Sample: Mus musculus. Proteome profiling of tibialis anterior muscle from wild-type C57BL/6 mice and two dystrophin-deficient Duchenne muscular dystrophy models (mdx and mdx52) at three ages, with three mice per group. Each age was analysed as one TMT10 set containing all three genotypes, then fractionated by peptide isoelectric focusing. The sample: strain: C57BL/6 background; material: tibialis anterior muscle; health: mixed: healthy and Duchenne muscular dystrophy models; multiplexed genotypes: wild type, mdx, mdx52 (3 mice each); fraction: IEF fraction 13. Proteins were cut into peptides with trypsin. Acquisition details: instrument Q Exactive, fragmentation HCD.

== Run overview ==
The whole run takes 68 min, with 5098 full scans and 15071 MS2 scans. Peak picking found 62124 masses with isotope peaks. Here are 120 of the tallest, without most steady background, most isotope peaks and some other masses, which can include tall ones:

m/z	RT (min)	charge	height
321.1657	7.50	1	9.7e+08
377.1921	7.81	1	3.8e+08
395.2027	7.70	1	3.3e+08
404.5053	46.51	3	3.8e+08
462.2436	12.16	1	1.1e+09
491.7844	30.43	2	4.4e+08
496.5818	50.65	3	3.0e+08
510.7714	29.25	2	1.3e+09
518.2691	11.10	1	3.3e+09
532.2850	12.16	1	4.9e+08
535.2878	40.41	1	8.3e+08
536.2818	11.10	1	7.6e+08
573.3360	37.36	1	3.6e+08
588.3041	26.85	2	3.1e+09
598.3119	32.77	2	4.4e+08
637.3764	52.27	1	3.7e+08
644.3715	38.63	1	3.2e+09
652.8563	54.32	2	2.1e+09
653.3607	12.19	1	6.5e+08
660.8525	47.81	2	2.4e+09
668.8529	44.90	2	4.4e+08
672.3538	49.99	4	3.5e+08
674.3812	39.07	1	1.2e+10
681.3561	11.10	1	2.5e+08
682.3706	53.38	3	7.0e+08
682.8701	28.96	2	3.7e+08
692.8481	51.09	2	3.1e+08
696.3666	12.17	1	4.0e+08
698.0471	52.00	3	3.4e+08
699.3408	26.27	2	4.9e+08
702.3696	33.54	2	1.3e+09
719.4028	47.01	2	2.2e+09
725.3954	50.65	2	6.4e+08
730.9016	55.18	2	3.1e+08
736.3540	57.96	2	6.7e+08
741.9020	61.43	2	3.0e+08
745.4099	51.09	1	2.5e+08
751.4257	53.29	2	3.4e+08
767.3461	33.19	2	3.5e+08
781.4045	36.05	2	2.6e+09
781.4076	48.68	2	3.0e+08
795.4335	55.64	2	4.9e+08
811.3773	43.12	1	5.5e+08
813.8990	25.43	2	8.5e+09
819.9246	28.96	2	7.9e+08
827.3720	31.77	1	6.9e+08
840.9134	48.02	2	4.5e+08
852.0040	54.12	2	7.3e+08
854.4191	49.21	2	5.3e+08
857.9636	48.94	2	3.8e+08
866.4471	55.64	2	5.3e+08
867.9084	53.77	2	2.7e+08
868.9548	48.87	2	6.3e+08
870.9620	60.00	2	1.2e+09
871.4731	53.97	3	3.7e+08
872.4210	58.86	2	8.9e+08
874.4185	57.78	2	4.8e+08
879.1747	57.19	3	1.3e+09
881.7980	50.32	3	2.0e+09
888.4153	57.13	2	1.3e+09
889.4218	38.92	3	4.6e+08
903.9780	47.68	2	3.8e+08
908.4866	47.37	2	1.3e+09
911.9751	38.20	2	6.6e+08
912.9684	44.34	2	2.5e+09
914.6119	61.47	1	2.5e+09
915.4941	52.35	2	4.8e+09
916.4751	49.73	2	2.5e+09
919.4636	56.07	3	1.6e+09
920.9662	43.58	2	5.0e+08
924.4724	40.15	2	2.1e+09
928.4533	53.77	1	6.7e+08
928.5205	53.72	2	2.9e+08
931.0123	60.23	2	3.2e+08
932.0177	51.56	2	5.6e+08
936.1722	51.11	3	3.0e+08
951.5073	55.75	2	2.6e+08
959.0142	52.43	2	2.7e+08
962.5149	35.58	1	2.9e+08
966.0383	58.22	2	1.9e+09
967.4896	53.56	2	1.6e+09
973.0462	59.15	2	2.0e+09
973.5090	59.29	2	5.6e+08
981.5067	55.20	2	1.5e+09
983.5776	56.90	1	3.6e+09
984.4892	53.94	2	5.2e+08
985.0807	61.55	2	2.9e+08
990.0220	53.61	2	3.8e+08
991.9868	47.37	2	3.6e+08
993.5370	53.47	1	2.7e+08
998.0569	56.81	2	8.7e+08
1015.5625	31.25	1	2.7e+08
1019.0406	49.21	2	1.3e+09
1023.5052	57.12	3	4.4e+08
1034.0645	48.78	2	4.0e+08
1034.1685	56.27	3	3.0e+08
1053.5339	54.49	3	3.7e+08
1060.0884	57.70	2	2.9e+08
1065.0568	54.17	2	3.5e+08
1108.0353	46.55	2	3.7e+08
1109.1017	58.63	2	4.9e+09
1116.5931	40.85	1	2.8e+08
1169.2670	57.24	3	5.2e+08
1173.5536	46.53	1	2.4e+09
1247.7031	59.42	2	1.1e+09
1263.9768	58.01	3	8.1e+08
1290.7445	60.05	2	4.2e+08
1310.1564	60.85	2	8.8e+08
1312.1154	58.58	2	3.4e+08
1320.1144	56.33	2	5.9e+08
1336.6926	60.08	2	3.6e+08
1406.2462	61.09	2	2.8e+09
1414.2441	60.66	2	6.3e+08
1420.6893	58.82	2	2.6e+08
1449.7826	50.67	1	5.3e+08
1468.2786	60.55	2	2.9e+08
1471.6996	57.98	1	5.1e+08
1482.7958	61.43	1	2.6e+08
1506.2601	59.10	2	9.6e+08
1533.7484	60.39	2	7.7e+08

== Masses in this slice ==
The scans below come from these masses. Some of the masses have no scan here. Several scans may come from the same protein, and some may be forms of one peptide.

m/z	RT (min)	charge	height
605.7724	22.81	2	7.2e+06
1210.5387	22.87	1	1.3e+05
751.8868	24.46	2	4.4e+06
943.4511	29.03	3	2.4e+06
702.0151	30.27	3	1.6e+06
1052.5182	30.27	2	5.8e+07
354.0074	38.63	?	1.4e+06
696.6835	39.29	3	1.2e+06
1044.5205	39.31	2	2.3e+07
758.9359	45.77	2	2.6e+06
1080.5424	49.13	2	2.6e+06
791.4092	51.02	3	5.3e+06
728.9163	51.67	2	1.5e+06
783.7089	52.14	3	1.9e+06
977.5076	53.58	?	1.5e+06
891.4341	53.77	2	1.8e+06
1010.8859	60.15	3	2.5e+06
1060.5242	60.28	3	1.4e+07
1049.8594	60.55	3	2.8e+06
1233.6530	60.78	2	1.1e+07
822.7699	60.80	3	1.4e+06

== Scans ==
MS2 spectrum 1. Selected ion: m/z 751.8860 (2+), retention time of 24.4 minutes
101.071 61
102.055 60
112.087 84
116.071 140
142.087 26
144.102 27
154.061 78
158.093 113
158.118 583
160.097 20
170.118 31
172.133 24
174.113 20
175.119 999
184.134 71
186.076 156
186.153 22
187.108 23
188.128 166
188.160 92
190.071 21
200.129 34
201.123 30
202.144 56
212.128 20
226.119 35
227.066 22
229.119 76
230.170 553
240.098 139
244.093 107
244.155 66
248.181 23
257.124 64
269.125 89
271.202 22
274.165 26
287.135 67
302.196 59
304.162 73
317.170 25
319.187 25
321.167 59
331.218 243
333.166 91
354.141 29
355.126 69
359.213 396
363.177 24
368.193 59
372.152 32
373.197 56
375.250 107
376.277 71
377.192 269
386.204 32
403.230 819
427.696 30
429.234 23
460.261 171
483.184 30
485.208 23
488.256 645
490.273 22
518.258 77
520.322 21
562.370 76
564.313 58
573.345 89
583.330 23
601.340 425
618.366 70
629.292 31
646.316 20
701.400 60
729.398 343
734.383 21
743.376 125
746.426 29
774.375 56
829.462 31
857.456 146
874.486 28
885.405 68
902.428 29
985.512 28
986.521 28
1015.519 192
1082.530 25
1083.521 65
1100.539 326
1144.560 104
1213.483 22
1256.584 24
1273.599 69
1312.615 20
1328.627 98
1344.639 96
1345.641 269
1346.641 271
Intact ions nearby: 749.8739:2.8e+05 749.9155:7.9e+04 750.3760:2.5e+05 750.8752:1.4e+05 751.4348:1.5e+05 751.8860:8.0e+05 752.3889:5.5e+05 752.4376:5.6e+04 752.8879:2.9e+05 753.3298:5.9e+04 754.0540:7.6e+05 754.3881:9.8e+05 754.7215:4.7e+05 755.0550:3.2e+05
Possible peptides:
  [+229.1629]-EELQQQDVER	0.99
From: CBP80/20-dependent translation initiation factor (Ctif, Q6PEE2)
Ion assignments: 175.119 = y1, 304.162 = y2, 403.230 = y3, 518.258 = y4, 646.316 = y5, 774.375 = y6, 902.428 = y7, 1015.519 = y8, 1144.560 = y9, 359.213 = b1, 488.256 = b2, 601.340 = b3, 729.398 = b4, 857.456 = b5, 985.512 = b6, 1100.539 = b7, 158.093 = y1-NH3, 287.135 = y2-NH3, 386.204 = y3-NH3, 629.292 = y5-NH3, 885.405 = y7-NH3, 583.330 = b3-H2O, 1082.530 = b7-H2O, 1083.521 = b7-NH3, 331.218 = a1, 460.261 = a2, 573.345 = a3, 701.400 = a4, 829.462 = a5, 743.376 = precursor-NH3²⁺, 201.123 = internal-VE-CO, 229.119 = internal-VE, 244.093 = internal-QD, 257.124 = internal-QQ, 372.152 = internal-QQD, 101.071 = imm Q, 102.055 = imm E, 112.087 = imm R-NH3, 230.170 = tag ion, 986.521 = b6 M+1

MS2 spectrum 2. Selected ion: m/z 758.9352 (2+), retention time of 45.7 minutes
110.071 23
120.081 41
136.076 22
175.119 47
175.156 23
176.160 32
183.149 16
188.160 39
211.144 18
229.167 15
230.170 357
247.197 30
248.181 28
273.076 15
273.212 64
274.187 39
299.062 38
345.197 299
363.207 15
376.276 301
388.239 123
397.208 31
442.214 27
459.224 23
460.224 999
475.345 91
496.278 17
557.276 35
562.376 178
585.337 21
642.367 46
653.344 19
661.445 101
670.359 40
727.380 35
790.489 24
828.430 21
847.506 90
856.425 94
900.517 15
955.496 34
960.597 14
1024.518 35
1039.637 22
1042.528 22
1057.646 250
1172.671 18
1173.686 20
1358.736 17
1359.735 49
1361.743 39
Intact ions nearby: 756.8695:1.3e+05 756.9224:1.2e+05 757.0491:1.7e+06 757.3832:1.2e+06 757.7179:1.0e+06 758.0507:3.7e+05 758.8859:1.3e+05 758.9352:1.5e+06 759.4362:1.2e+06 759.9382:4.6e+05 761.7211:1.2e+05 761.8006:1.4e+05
Possible peptides:
  [+229.1629]-DDPLGEVSVK[+229.1629]	0.99
From: Hemicentin-2 (Hmcn2, A2AJ76)
Ion assignments: 376.276 = y1, 475.345 = y2, 562.376 = y3, 661.445 = y4, 790.489 = y5, 847.506 = y6, 960.597 = y7, 1057.646 = y8, 1172.671 = y9, 345.197 = b1, 460.224 = b2, 557.276 = b3, 670.359 = b4, 727.380 = b5, 856.425 = b6, 955.496 = b7, 1042.528 = b8, 1039.637 = y8-H2O, 442.214 = b2-H2O, 1024.518 = b8-H2O, 642.367 = a4, 828.430 = a6, 183.149 = internal-PL-CO, 211.144 = internal-PL, 397.208 = internal-PLGE, 496.278 = internal-PLGEV, 230.170 = tag ion

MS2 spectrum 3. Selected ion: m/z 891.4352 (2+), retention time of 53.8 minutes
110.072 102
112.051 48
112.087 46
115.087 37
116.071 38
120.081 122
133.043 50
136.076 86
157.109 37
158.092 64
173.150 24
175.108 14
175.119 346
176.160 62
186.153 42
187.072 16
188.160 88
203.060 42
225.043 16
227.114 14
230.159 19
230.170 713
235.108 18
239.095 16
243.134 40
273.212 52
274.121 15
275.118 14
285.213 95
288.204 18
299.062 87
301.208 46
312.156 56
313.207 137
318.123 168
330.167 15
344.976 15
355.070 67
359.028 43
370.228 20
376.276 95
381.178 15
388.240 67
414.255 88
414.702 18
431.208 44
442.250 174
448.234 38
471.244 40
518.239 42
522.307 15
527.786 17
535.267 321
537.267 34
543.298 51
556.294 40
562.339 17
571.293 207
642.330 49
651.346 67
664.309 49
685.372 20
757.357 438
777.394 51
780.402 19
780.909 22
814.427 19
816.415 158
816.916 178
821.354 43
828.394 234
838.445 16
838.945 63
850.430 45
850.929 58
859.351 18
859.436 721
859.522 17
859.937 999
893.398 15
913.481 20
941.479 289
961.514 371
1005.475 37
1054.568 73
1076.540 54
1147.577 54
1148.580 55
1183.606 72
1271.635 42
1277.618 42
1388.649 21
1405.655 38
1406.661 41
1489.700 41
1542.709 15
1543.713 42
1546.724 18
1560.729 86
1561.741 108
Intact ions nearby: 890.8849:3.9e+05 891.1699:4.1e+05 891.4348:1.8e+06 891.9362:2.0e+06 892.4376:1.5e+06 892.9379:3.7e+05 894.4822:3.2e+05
Possible peptides:
  [+229.1629]-M[+15.9949]EEADALIESLC[+57.0215]R	0.99
From: 26S proteasome non-ATPase regulatory subunit 1 (Psmd1, Q3TXS7)
Ion assignments: 175.119 = y1, 448.234 = y3, 535.267 = y4, 664.309 = y5, 777.394 = y6, 961.514 = y8, 1076.540 = y9, 1147.577 = y10, 1405.655 = y12, 821.354 = b5, 1005.475 = b7, 157.109 = y1-H2O, 158.092 = y1-NH3, 318.123 = y2-NH3, 431.208 = y3-NH3, 518.239 = y4-NH3, 1388.649 = y12-NH3, 442.250 = b2-CH4SO, 571.293 = b3-CH4SO, 642.330 = b4-CH4SO, 757.357 = b5-CH4SO, 828.394 = b6-CH4SO, 941.479 = b7-CH4SO, 1054.568 = b8-CH4SO, 1183.606 = b9-CH4SO, 859.436 = precursor-CH4SO²⁺, 112.087 = imm R-NH3, 133.043 = imm C(cam), 230.170 = tag ion, 859.937 = precursor-CH4SO²⁺ M+1, 1148.580 = y10 M+1, 1406.661 = y12 M+1

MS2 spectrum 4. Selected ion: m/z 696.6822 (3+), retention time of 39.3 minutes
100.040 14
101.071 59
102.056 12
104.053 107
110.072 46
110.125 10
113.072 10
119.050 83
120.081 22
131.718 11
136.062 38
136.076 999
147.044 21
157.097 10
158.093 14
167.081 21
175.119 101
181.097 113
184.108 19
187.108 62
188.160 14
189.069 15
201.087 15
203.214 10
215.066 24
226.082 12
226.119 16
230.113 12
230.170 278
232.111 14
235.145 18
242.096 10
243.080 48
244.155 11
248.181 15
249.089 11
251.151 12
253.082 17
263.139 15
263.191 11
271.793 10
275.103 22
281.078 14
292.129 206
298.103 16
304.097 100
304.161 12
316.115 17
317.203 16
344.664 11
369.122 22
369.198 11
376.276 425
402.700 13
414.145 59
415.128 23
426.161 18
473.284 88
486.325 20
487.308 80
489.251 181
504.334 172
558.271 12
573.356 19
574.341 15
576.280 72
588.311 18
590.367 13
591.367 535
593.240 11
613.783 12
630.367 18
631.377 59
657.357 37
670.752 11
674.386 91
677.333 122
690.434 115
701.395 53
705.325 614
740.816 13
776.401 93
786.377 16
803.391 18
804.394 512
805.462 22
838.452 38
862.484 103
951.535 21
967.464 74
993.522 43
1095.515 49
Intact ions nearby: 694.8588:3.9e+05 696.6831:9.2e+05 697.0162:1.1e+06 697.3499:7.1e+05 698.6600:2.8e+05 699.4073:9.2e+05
Possible peptides:
  [+229.1629]-SGDSEVYQMGDVSQK[+229.1629]	0.99
From: Single-stranded DNA-binding protein, mitochondrial (Ssbp1, Q9CYR0)
Ion assignments: 376.276 = y1, 504.334 = y2, 591.367 = y3, 690.434 = y4, 805.462 = y5, 862.484 = y6, 993.522 = y7, 317.203 = b1, 489.251 = b3, 576.280 = b4, 705.325 = b5, 804.394 = b6, 967.464 = b7, 1095.515 = b8, 486.325 = y2-H2O, 487.308 = y2-NH3, 244.155 = y2-NH3²⁺, 573.356 = y3-H2O, 574.341 = y3-NH3, 558.271 = b4-H2O, 786.377 = b6-H2O, 677.333 = a5, 776.401 = a6, 187.108 = internal-VS, 189.069 = internal-MG, 235.145 = internal-VY-CO, 263.139 = internal-VY, 292.129 = internal-YQ, 304.097 = internal-MGD, 101.071 = imm Q, 102.056 = imm E, 104.053 = imm M, 136.076 = imm Y, 230.170 = tag ion

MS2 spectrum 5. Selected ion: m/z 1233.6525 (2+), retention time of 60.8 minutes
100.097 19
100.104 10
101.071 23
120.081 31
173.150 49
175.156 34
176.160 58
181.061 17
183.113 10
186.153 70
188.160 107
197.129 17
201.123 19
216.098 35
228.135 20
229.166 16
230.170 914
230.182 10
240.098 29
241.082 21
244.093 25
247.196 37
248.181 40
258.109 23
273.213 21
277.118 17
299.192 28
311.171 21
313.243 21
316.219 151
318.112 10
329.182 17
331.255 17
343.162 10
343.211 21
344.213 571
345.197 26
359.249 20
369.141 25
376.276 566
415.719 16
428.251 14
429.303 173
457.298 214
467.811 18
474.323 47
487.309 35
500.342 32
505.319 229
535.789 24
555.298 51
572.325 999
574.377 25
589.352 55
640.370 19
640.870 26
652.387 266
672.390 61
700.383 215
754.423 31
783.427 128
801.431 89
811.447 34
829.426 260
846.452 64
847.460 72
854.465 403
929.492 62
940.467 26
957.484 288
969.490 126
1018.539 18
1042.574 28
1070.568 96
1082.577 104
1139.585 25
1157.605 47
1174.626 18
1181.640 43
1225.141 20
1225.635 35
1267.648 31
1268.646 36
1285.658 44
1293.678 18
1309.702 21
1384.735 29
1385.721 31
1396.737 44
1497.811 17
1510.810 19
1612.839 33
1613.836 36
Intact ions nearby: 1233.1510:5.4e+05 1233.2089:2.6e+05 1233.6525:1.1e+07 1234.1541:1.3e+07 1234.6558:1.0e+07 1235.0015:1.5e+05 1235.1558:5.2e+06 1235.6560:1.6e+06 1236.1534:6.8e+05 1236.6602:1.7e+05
Possible peptides:
  [+229.1629]-NLDQEQLSQVLDAMFEK[+229.1629]	0.99
From: cAMP-dependent protein kinase type II-alpha regulatory subunit (Prkar2a, Q8K1M3)
Ion assignments: 376.276 = y1, 505.319 = y2, 652.387 = y3, 783.427 = y4, 854.465 = y5, 969.490 = y6, 1082.577 = y7, 1181.640 = y8, 1309.702 = y9, 1396.737 = y10, 344.213 = b1, 457.298 = b2, 572.325 = b3, 700.383 = b4, 829.426 = b5, 957.484 = b6, 1070.568 = b7, 1157.605 = b8, 1285.658 = b9, 1384.735 = b10, 1497.811 = b11, 1612.839 = b12, 359.249 = y1-NH3, 487.309 = y2-H2O, 555.298 = b3-NH3, 940.467 = b6-NH3, 1139.585 = b8-H2O, 1267.648 = b9-H2O, 316.219 = a1, 429.303 = a2, 672.390 = a4, 801.431 = a5, 929.492 = a6, 1042.574 = a7, 1225.141 = precursor-NH3²⁺, 183.113 = internal-LS-H2O, 201.123 = internal-LS, 216.098 = internal-SQ, 228.135 = internal-QV, 240.098 = internal-QE-H2O, 244.093 = internal-DQ, 258.109 = internal-QE, 277.118 = internal-FE, 311.171 = internal-QLS-H2O, 318.112 = internal-DAM, 329.182 = internal-QLS, 428.251 = internal-LSQV, 101.071 = imm Q, 120.081 = imm F, 230.170 = tag ion, 1225.635 = precursor-NH3²⁺ M+1, 1268.646 = b9-H2O M+1, 1613.836 = b12 M+1

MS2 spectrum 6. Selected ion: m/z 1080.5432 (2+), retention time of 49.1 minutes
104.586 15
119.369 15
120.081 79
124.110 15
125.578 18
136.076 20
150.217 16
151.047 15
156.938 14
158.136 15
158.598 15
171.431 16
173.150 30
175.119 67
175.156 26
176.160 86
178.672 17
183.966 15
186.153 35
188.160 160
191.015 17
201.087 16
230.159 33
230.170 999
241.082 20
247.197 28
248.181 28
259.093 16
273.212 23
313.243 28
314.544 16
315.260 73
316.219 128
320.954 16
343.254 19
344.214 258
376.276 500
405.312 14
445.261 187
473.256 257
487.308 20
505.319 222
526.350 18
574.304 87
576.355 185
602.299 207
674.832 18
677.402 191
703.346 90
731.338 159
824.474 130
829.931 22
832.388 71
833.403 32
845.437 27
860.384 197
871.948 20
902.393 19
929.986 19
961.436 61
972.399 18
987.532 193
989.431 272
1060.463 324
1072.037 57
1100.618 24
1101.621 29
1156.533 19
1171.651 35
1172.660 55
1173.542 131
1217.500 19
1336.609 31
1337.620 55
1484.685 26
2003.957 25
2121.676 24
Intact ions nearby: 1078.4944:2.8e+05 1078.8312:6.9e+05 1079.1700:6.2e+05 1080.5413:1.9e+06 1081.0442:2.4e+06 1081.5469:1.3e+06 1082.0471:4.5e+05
Possible peptides:
  [+229.1629]-NEEEEEAIYFTAEK[+229.1629]	0.99
From: Stromal interaction molecule 2 (Stim2, P83093)
Ion assignments: 376.276 = y1, 505.319 = y2, 576.355 = y3, 677.402 = y4, 824.474 = y5, 987.532 = y6, 1100.618 = y7, 1171.651 = y8, 344.214 = b1, 473.256 = b2, 602.299 = b3, 731.338 = b4, 860.384 = b5, 989.431 = b6, 1060.463 = b7, 1173.542 = b8, 1336.609 = b9, 487.308 = y2-H2O, 972.399 = b6-NH3, 316.219 = a1, 445.261 = a2, 574.304 = a3, 703.346 = a4, 832.388 = a5, 961.436 = a6, 1072.037 = precursor-NH3²⁺, 201.087 = internal-EA, 241.082 = internal-EE-H2O, 259.093 = internal-EE, 120.081 = imm F, 136.076 = imm Y, 230.170 = tag ion, 1101.621 = y7 M+1

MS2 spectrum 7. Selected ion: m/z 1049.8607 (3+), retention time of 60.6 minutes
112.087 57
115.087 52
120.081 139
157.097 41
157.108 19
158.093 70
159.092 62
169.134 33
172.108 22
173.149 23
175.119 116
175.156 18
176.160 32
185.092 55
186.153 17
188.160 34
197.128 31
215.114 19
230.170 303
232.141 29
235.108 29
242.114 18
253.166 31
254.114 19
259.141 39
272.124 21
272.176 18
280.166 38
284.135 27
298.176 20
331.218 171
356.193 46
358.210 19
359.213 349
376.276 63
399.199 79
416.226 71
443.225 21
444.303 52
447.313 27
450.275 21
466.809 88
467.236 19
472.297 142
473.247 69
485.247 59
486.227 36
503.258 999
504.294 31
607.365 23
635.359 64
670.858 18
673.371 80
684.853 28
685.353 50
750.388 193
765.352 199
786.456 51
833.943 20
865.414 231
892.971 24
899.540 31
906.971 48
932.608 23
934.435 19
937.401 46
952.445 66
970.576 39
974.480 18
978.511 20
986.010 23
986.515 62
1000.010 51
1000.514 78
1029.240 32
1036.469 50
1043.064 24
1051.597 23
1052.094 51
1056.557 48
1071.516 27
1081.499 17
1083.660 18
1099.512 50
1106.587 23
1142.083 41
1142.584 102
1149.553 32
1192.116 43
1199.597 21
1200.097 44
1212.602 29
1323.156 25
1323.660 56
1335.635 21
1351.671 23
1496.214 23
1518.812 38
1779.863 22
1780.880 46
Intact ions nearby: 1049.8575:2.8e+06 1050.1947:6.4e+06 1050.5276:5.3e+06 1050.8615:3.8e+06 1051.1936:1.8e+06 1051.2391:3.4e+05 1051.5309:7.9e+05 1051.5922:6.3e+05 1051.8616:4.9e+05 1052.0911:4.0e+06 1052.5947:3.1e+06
Possible peptides:
  [+229.1629]-EIYDDSFIRPVTFWIVGDFDSPSGR	0.99
From: UDP-glucose:glycoprotein glucosyltransferase 1 (Uggt1, Q6P5E4)
Ion assignments: 175.119 = y1, 232.141 = y2, 416.226 = y4, 503.258 = y5, 765.352 = y7, 937.401 = y9, 1036.469 = y10, 1149.553 = y11, 1335.635 = y12, 1779.863 = y16, 1142.083 = y20²⁺, 1199.597 = y21²⁺, 359.213 = b1, 472.297 = b2, 635.359 = b3, 750.388 = b4, 865.414 = b5, 952.445 = b6, 1099.512 = b7, 1212.602 = b8, 684.853 = b9²⁺, 906.971 = b13²⁺, 1000.010 = b14²⁺, 1056.557 = b15²⁺, 1192.116 = b18²⁺, 1323.156 = b20²⁺, 157.108 = y1-H2O, 158.093 = y1-NH3, 215.114 = y2-NH3, 399.199 = y4-NH3, 485.247 = y5-H2O, 486.227 = y5-NH3, 934.435 = b6-H2O, 1081.499 = b7-H2O, 1351.671 = b9-NH3, 331.218 = a1, 444.303 = a2, 607.365 = a3, 1071.516 = a7, 157.097 = internal-VG, 169.134 = internal-PV-CO, 185.092 = internal-SP, 197.128 = internal-PV, 235.108 = internal-SF, 242.114 = internal-PSG, 272.124 = internal-VGD, 280.166 = internal-PVT-H2O, 298.176 = internal-PVT, 504.294 = internal-SFIR, 112.087 = imm R-NH3, 120.081 = imm F, 159.092 = imm W, 230.170 = tag ion, 1000.514 = b14²⁺ M+1, 1142.584 = y20²⁺ M+1, 1200.097 = y21²⁺ M+1, 1323.660 = b20²⁺ M+1, 1780.880 = y16 M+1

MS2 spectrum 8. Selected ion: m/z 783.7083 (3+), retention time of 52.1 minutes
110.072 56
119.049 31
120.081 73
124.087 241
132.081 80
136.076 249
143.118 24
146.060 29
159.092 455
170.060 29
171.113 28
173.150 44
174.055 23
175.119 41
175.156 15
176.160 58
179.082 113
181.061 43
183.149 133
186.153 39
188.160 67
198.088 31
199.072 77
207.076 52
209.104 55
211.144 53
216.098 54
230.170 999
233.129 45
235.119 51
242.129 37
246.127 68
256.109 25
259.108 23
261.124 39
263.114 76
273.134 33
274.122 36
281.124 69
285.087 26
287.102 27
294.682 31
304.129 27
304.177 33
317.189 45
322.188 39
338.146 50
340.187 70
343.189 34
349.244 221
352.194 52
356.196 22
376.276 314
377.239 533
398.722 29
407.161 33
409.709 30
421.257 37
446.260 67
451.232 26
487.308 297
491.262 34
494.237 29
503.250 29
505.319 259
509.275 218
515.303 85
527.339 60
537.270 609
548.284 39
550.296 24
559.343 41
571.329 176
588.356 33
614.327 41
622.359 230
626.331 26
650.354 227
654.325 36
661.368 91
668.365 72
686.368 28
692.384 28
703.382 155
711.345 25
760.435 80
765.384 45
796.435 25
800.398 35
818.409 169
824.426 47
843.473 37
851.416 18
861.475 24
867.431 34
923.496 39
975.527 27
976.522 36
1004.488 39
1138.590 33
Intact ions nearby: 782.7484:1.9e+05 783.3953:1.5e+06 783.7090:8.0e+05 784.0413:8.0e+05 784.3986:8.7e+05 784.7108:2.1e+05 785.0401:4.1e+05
Possible peptides:
  [+229.1629]-FTSSSTASSYNHM[+15.9949]DPDK[+229.1629]	0.90
From: Torsin-1A-interacting protein 1 (Tor1aip1, Q921T2)
Ion assignments: 376.276 = y1, 588.356 = y3, 294.682 = y3²⁺, 703.382 = y4, 352.194 = y4²⁺, 494.237 = y6²⁺, 377.239 = b1, 571.329 = y3-NH3, 343.189 = y4-H2O²⁺, 349.244 = a1, 110.072 = imm H, 120.081 = imm F, 136.076 = imm Y, 230.170 = tag ion

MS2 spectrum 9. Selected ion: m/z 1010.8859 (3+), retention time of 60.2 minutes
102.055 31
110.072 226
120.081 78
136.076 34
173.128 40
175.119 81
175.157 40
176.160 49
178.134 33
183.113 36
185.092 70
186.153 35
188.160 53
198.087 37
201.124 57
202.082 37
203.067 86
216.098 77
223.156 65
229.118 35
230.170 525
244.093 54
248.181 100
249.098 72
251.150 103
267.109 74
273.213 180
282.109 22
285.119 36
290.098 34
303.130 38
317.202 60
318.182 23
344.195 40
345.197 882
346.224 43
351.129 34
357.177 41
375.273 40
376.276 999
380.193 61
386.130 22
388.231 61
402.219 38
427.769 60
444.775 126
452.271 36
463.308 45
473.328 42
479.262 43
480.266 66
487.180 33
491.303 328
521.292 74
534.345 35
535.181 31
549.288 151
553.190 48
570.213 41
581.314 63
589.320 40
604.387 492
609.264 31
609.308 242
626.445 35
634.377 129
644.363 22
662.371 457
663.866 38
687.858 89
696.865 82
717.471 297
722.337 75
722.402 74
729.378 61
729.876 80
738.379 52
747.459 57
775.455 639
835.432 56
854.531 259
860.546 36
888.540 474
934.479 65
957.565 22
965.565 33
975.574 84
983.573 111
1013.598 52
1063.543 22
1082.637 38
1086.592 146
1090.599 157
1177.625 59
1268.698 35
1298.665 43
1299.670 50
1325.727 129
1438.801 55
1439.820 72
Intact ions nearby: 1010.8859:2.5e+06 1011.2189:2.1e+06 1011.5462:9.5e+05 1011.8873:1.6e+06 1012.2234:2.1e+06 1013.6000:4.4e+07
Possible peptides:
  [+229.1629]-N[+0.9840]GFLLLSDSNTTVLGGEVEHLIDK[+229.1629]	0.99
From: Tudor domain-containing protein 3 (Tdrd3, Q91W18)
Ion assignments: 376.276 = y1, 491.303 = y2, 604.387 = y3, 717.471 = y4, 854.531 = y5, 427.769 = y5²⁺, 983.573 = y6, 1082.637 = y7, 1268.698 = y9, 1325.727 = y10, 1438.801 = y11, 345.197 = b1, 402.219 = b2, 549.288 = b3, 662.371 = b4, 775.455 = b5, 888.540 = b6, 975.574 = b7, 1090.599 = b8, 1177.625 = b9, 965.565 = y6-H2O, 1063.543 = y18-NH3²⁺, 644.363 = b4-H2O, 957.565 = b7-H2O, 317.202 = a1, 521.292 = a3, 634.377 = a4, 747.459 = a5, 860.546 = a6, 173.128 = internal-LS-CO, 183.113 = internal-LS-H2O, 198.087 = internal-NT-H2O, 201.124 = internal-LS, 202.082 = internal-SN, 203.067 = internal-SD, 216.098 = internal-NT, 223.156 = internal-HL-CO, 229.118 = internal-EV, 244.093 = internal-GGE, 249.098 = internal-EH-H2O, 251.150 = internal-HL, 267.109 = internal-EH, 285.119 = internal-SNT-H2O, 290.098 = internal-SDS, 303.130 = internal-SNT, 318.182 = internal-GFL, 357.177 = internal-LGGE, 380.193 = internal-EHL, 479.262 = internal-VEHL, 102.055 = imm E, 110.072 = imm H, 120.081 = imm F, 230.170 = tag ion

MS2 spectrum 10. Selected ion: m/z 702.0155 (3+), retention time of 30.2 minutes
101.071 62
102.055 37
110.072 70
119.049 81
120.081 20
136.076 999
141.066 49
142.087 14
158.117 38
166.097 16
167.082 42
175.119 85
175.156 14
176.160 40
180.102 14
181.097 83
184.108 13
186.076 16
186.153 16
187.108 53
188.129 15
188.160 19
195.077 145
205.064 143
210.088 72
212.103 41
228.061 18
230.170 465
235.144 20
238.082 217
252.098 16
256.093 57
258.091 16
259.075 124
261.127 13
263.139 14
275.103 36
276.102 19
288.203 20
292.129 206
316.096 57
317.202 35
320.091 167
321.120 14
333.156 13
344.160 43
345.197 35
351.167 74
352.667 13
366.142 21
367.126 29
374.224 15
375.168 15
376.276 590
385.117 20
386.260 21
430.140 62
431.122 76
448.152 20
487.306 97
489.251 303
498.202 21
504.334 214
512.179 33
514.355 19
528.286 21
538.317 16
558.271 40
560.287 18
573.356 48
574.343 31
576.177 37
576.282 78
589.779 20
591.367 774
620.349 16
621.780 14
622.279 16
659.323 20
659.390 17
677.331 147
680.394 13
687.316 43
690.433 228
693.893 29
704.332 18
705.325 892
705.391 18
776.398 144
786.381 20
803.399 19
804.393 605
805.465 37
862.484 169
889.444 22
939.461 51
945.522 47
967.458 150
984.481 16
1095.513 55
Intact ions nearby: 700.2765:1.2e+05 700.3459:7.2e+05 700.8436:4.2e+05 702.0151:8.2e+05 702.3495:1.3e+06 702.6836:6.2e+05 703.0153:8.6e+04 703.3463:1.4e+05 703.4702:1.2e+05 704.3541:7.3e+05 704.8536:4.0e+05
Against scan 4, this peptide measures about 16.00 Da heavier. The peaks in common include that scan's b7, b8, y1, y2, y3, y4, y5 and y6.
Possible peptides:
  [+229.1629]-SGDSEVYQM[+15.9949]GDVSQK[+229.1629]	0.99
From: Single-stranded DNA-binding protein, mitochondrial (Ssbp1, Q9CYR0)
Ion assignments: 376.276 = y1, 504.334 = y2, 591.367 = y3, 690.433 = y4, 805.465 = y5, 862.484 = y6, 317.202 = b1, 374.224 = b2, 489.251 = b3, 576.282 = b4, 705.325 = b5, 804.393 = b6, 967.458 = b7, 1095.513 = b8, 487.306 = y2-NH3, 573.356 = y3-H2O, 574.343 = y3-NH3, 945.522 = y7-CH4SO, 560.287 = y8-H2O²⁺, 558.271 = b4-H2O, 687.316 = b5-H2O, 786.381 = b6-H2O, 677.331 = a5, 776.398 = a6, 939.461 = a7, 187.108 = internal-VS, 205.064 = internal-M[+15.9949]G, 235.144 = internal-VY-CO, 263.139 = internal-VY, 276.102 = internal-QM[+15.9949], 292.129 = internal-YQ, 320.091 = internal-M[+15.9949]GD, 448.152 = internal-QM[+15.9949]GD, 101.071 = imm Q, 102.055 = imm E, 136.076 = imm Y, 230.170 = tag ion

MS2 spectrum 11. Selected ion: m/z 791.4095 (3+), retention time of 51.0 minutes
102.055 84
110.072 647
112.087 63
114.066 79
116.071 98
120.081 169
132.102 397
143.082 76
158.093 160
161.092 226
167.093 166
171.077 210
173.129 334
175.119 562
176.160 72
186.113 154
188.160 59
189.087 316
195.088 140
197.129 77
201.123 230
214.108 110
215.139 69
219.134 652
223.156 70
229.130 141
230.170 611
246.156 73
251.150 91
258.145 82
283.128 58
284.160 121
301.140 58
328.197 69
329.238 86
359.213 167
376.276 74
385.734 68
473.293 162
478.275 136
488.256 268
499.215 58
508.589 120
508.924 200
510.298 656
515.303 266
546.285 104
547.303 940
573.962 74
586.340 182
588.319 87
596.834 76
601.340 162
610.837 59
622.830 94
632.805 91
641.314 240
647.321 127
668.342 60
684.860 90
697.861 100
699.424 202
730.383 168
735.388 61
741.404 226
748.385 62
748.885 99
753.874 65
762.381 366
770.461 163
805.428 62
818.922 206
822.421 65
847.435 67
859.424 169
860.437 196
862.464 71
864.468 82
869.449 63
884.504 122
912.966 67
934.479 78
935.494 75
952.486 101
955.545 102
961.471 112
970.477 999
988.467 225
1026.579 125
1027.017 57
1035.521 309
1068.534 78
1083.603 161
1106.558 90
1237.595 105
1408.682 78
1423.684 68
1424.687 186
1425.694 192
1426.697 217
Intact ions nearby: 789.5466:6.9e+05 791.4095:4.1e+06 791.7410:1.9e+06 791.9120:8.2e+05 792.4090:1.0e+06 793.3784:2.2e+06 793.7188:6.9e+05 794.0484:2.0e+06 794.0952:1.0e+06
Possible peptides:
  [+229.1629]-EELEEEHRIELTSDLTSL	0.99
From: Matrix-remodelling associated 7 (Mxra7, Q9D1T2)
Ion assignments: 132.102 = y1, 219.134 = y2, 359.213 = b1, 488.256 = b2, 601.340 = b3, 730.383 = b4, 859.424 = b5, 988.467 = b6, 641.314 = b8²⁺, 697.861 = b9²⁺, 762.381 = b10²⁺, 818.922 = b11²⁺, 869.449 = b12²⁺, 912.966 = b13²⁺, 970.477 = b14²⁺, 1027.017 = b15²⁺, 201.123 = y2-H2O, 748.385 = y13-H2O²⁺, 748.885 = y13-NH3²⁺, 632.805 = b8-NH3²⁺, 753.874 = b10-NH3²⁺, 860.437 = b12-H2O²⁺, 961.471 = b14-H2O²⁺, 1068.534 = b16-H2O²⁺, 102.055 = imm E, 110.072 = imm H, 112.087 = imm R-NH3, 230.170 = tag ion

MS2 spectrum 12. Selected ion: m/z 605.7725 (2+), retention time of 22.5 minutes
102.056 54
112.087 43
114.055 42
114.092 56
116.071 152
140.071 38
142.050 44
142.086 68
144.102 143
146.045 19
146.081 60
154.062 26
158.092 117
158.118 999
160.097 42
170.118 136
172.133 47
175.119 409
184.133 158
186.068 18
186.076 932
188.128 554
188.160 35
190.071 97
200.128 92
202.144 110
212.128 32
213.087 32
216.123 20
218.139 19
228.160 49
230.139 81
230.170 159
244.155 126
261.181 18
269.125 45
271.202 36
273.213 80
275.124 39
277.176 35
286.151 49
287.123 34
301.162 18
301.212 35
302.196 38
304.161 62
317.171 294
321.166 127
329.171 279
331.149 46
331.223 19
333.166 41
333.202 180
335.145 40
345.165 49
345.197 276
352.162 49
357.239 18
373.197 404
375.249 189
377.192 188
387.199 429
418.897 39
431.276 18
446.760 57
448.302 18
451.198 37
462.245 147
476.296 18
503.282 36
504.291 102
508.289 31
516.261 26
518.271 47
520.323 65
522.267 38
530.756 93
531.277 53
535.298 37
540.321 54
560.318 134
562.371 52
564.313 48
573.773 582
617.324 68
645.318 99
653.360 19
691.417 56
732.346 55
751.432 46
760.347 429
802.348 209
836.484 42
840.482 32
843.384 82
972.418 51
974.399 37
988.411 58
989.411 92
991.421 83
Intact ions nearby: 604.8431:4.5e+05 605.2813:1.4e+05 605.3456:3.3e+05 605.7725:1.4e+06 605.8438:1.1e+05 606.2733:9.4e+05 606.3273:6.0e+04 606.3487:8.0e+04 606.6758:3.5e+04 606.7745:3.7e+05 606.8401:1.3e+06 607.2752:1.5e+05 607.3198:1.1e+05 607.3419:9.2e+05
Possible peptides:
  [+229.1629]-DWNDM[+15.9949]ER	0.90
From: Beta-centractin (Actr1b, Q8R5C5) (or a close relative)
Ion assignments: 175.119 = y1, 304.161 = y2, 451.198 = y3, 345.197 = b1, 531.277 = b2, 645.318 = b3, 760.347 = b4, 158.092 = y1-NH3, 286.151 = y2-H2O, 387.199 = y3-CH4SO, 802.348 = y6-CH4SO, 843.384 = b5-CH4SO, 503.282 = a2, 617.324 = a3, 573.773 = precursor-CH4SO²⁺, 102.056 = imm E, 112.087 = imm R-NH3, 230.170 = tag ion

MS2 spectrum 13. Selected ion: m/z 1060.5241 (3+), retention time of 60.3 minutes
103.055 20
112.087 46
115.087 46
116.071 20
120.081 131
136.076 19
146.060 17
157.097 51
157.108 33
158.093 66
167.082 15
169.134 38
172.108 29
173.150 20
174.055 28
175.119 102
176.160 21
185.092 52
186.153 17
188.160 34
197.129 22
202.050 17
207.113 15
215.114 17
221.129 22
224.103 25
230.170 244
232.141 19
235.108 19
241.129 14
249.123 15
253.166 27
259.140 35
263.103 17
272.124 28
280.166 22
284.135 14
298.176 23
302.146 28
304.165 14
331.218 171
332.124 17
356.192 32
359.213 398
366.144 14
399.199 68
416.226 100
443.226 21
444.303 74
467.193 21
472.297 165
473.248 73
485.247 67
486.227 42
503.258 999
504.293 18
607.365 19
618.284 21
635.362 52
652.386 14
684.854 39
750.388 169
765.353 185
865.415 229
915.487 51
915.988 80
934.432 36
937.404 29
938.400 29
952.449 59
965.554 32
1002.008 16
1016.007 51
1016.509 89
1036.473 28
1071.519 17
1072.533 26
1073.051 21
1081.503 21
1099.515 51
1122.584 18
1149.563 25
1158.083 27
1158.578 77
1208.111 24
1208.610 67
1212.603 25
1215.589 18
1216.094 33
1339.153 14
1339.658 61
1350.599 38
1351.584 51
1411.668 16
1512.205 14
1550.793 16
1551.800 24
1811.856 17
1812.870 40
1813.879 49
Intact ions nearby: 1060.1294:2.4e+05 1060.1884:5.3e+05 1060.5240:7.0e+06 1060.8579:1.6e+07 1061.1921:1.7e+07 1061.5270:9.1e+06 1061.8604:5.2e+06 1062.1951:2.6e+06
Against scan 7, the neutral mass is about 31.99 Da heavier. Recurring here: that scan's y1, y2, y4, y5, y7, y9, y10 and y11. Shifted by that mass, divided by the ion's charge: that scan's b14²⁺ to 1016.007, b18²⁺ to 1208.111, b20²⁺ to 1339.153, y16 to 1811.856, y20²⁺ to 1158.083.
Possible peptides:
  [+229.1629]-EIYDDSFIRPVTFW[+31.9898]IVGDFDSPSGR	0.90
From: UDP-glucose:glycoprotein glucosyltransferase 1 (Uggt1, Q6P5E4)
Ion assignments: 175.119 = y1, 232.141 = y2, 416.226 = y4, 503.258 = y5, 618.284 = y6, 765.353 = y7, 937.404 = y9, 1036.473 = y10, 1149.563 = y11, 1811.856 = y16, 1158.083 = y20²⁺, 1215.589 = y21²⁺, 359.213 = b1, 472.297 = b2, 635.362 = b3, 750.388 = b4, 865.415 = b5, 952.449 = b6, 1099.515 = b7, 1212.603 = b8, 684.854 = b9²⁺, 1016.007 = b14²⁺, 1208.111 = b18²⁺, 1339.153 = b20²⁺, 157.108 = y1-H2O, 158.093 = y1-NH3, 215.114 = y2-NH3, 302.146 = y3-NH3, 399.199 = y4-NH3, 485.247 = y5-H2O, 486.227 = y5-NH3, 1350.599 = y12-NH3, 934.432 = b6-H2O, 1081.503 = b7-H2O, 331.218 = a1, 444.303 = a2, 607.365 = a3, 1071.519 = a7, 157.097 = internal-VG, 167.082 = internal-SP-H2O, 169.134 = internal-PV-CO, 185.092 = internal-SP, 197.129 = internal-PV, 207.113 = internal-SF-CO, 221.129 = internal-TF-CO, 235.108 = internal-SF, 249.123 = internal-TF, 263.103 = internal-DF, 272.124 = internal-VGD, 280.166 = internal-PVT-H2O, 298.176 = internal-PVT, 366.144 = internal-FW[+31.9898], 467.193 = internal-TFW[+31.9898], 504.293 = internal-SFIR, 112.087 = imm R-NH3, 120.081 = imm F, 136.076 = imm Y, 230.170 = tag ion, 938.400 = y9 M+1, 1016.509 = b14²⁺ M+1, 1208.610 = b18²⁺ M+1, 1216.094 = y21²⁺ M+1

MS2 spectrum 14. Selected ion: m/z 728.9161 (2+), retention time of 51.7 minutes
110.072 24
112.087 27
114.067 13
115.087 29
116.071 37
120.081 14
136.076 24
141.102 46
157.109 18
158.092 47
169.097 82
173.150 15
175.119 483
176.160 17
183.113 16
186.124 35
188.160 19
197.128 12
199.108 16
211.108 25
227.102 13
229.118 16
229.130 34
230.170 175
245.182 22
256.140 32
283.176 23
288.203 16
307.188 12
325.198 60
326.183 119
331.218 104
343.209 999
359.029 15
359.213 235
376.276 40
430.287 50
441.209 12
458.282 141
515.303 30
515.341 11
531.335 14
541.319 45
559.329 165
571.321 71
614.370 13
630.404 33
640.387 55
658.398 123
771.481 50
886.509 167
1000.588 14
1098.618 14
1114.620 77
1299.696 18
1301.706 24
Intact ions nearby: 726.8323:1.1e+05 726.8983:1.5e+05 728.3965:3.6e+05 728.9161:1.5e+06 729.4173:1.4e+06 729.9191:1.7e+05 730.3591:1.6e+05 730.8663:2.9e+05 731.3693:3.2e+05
Possible peptides:
  [+229.1629]-EVTVLDLDPAR	0.99
From: Tenascin XB (Tnxb, A0A5F8MPH8)
Ion assignments: 175.119 = y1, 343.209 = y3, 571.321 = y5, 1098.618 = y10, 359.213 = b1, 458.282 = b2, 559.329 = b3, 658.398 = b4, 771.481 = b5, 886.509 = b6, 1114.620 = b8, 157.109 = y1-H2O, 158.092 = y1-NH3, 229.130 = y2-NH3, 325.198 = y3-H2O, 326.183 = y3-NH3, 441.209 = y4-NH3, 541.319 = b3-H2O, 640.387 = b4-H2O, 331.218 = a1, 430.287 = a2, 531.335 = a3, 630.404 = a4, 141.102 = internal-PA-CO, 169.097 = internal-PA, 229.118 = internal-LD, 112.087 = imm R-NH3, 230.170 = tag ion

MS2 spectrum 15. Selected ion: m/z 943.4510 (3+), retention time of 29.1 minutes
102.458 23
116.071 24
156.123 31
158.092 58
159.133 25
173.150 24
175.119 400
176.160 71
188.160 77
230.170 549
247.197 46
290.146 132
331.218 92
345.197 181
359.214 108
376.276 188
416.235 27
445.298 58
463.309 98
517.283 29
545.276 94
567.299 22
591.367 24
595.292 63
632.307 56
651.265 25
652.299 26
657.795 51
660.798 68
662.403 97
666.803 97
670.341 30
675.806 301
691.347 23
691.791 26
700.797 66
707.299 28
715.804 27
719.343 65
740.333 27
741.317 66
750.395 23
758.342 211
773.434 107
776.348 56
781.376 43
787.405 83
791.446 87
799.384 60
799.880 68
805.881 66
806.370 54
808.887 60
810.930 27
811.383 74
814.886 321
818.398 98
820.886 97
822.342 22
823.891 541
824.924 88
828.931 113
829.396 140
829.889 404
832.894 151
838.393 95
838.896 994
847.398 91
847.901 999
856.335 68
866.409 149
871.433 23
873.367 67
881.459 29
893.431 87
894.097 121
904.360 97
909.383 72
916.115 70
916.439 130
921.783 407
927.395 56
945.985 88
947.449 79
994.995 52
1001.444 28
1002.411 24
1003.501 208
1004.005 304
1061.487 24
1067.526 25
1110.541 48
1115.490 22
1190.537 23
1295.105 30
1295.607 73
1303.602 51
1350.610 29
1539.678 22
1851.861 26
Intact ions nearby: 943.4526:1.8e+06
Possible peptides:
  [+229.1629]-EGESSVENETK[+229.1629]LEDQM[+15.9949]QEDR picked at isotope +1	0.99
From: Caveolae-associated protein 2 (Cavin2, Q63918)
Ion assignments: 175.119 = y1, 290.146 = y2, 822.342 = y6, 359.214 = b1, 416.235 = b2, 545.276 = b3, 632.307 = b4, 719.343 = b5, 818.398 = b6, 947.449 = b7, 1061.487 = b8, 1190.537 = b9, 824.924 = b11²⁺, 881.459 = b12²⁺, 945.985 = b13²⁺, 1003.501 = b14²⁺, 1067.526 = b15²⁺, 158.092 = y1-NH3, 758.342 = y6-CH4SO, 873.367 = y7-CH4SO, 1002.411 = y8-CH4SO, 1115.490 = y9-CH4SO, 994.995 = b14-NH3²⁺, 331.218 = a1, 517.283 = a3, 691.347 = a5, 921.783 = precursor-CH4SO³⁺, 230.170 = tag ion, 1004.005 = b14²⁺ M+1

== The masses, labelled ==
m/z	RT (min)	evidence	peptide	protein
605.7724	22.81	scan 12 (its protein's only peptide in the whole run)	[+229.1629]-DWNDM[+15.9949]ER	Actr1b (or a close relative) (rests on one peptide)
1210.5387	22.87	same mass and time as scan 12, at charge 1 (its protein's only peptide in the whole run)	[+229.1629]-DWNDM[+15.9949]ER	Actr1b (or a close relative) (rests on one peptide)
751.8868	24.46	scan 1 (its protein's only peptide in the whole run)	[+229.1629]-EELQQQDVER	Ctif (rests on one peptide)
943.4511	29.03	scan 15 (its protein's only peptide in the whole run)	[+229.1629]-EGESSVENETK[+229.1629]LEDQM[+15.9949]QEDR picked at isotope +1	Cavin2 (rests on one peptide)
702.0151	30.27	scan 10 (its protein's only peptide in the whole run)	[+229.1629]-SGDSEVYQM[+15.9949]GDVSQK[+229.1629]	Ssbp1 (rests on one peptide)
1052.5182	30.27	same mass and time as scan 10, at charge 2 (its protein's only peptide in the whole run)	[+229.1629]-SGDSEVYQM[+15.9949]GDVSQK[+229.1629]	Ssbp1 (rests on one peptide)
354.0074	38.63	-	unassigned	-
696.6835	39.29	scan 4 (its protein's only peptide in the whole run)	[+229.1629]-SGDSEVYQMGDVSQK[+229.1629]	Ssbp1 (rests on one peptide)
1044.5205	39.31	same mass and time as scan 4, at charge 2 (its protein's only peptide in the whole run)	[+229.1629]-SGDSEVYQMGDVSQK[+229.1629]	Ssbp1 (rests on one peptide)
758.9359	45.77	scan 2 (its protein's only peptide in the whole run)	[+229.1629]-DDPLGEVSVK[+229.1629]	Hmcn2 (rests on one peptide)
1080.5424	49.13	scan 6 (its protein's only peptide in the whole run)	[+229.1629]-NEEEEEAIYFTAEK[+229.1629]	Stim2 (rests on one peptide)
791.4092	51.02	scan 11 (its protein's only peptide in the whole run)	[+229.1629]-EELEEEHRIELTSDLTSL	Mxra7 (rests on one peptide)
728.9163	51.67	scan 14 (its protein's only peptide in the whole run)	[+229.1629]-EVTVLDLDPAR	Tnxb (rests on one peptide)
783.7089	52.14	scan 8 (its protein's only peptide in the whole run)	[+229.1629]-FTSSSTASSYNHM[+15.9949]DPDK[+229.1629]	Tor1aip1 (rests on one peptide)
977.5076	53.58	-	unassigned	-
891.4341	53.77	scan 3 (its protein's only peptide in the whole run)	[+229.1629]-M[+15.9949]EEADALIESLC[+57.0215]R	Psmd1 (rests on one peptide)
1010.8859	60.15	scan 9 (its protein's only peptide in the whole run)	[+229.1629]-N[+0.9840]GFLLLSDSNTTVLGGEVEHLIDK[+229.1629]	Tdrd3 (rests on one peptide)
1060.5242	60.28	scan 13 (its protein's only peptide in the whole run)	[+229.1629]-EIYDDSFIRPVTFW[+31.9898]IVGDFDSPSGR	Uggt1 (rests on one peptide)
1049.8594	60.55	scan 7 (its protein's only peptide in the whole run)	[+229.1629]-EIYDDSFIRPVTFWIVGDFDSPSGR	Uggt1 (rests on one peptide)
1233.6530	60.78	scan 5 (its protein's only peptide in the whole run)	[+229.1629]-NLDQEQLSQVLDAMFEK[+229.1629]	Prkar2a (rests on one peptide)
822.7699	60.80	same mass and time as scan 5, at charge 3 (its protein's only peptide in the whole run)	[+229.1629]-NLDQEQLSQVLDAMFEK[+229.1629]	Prkar2a (rests on one peptide)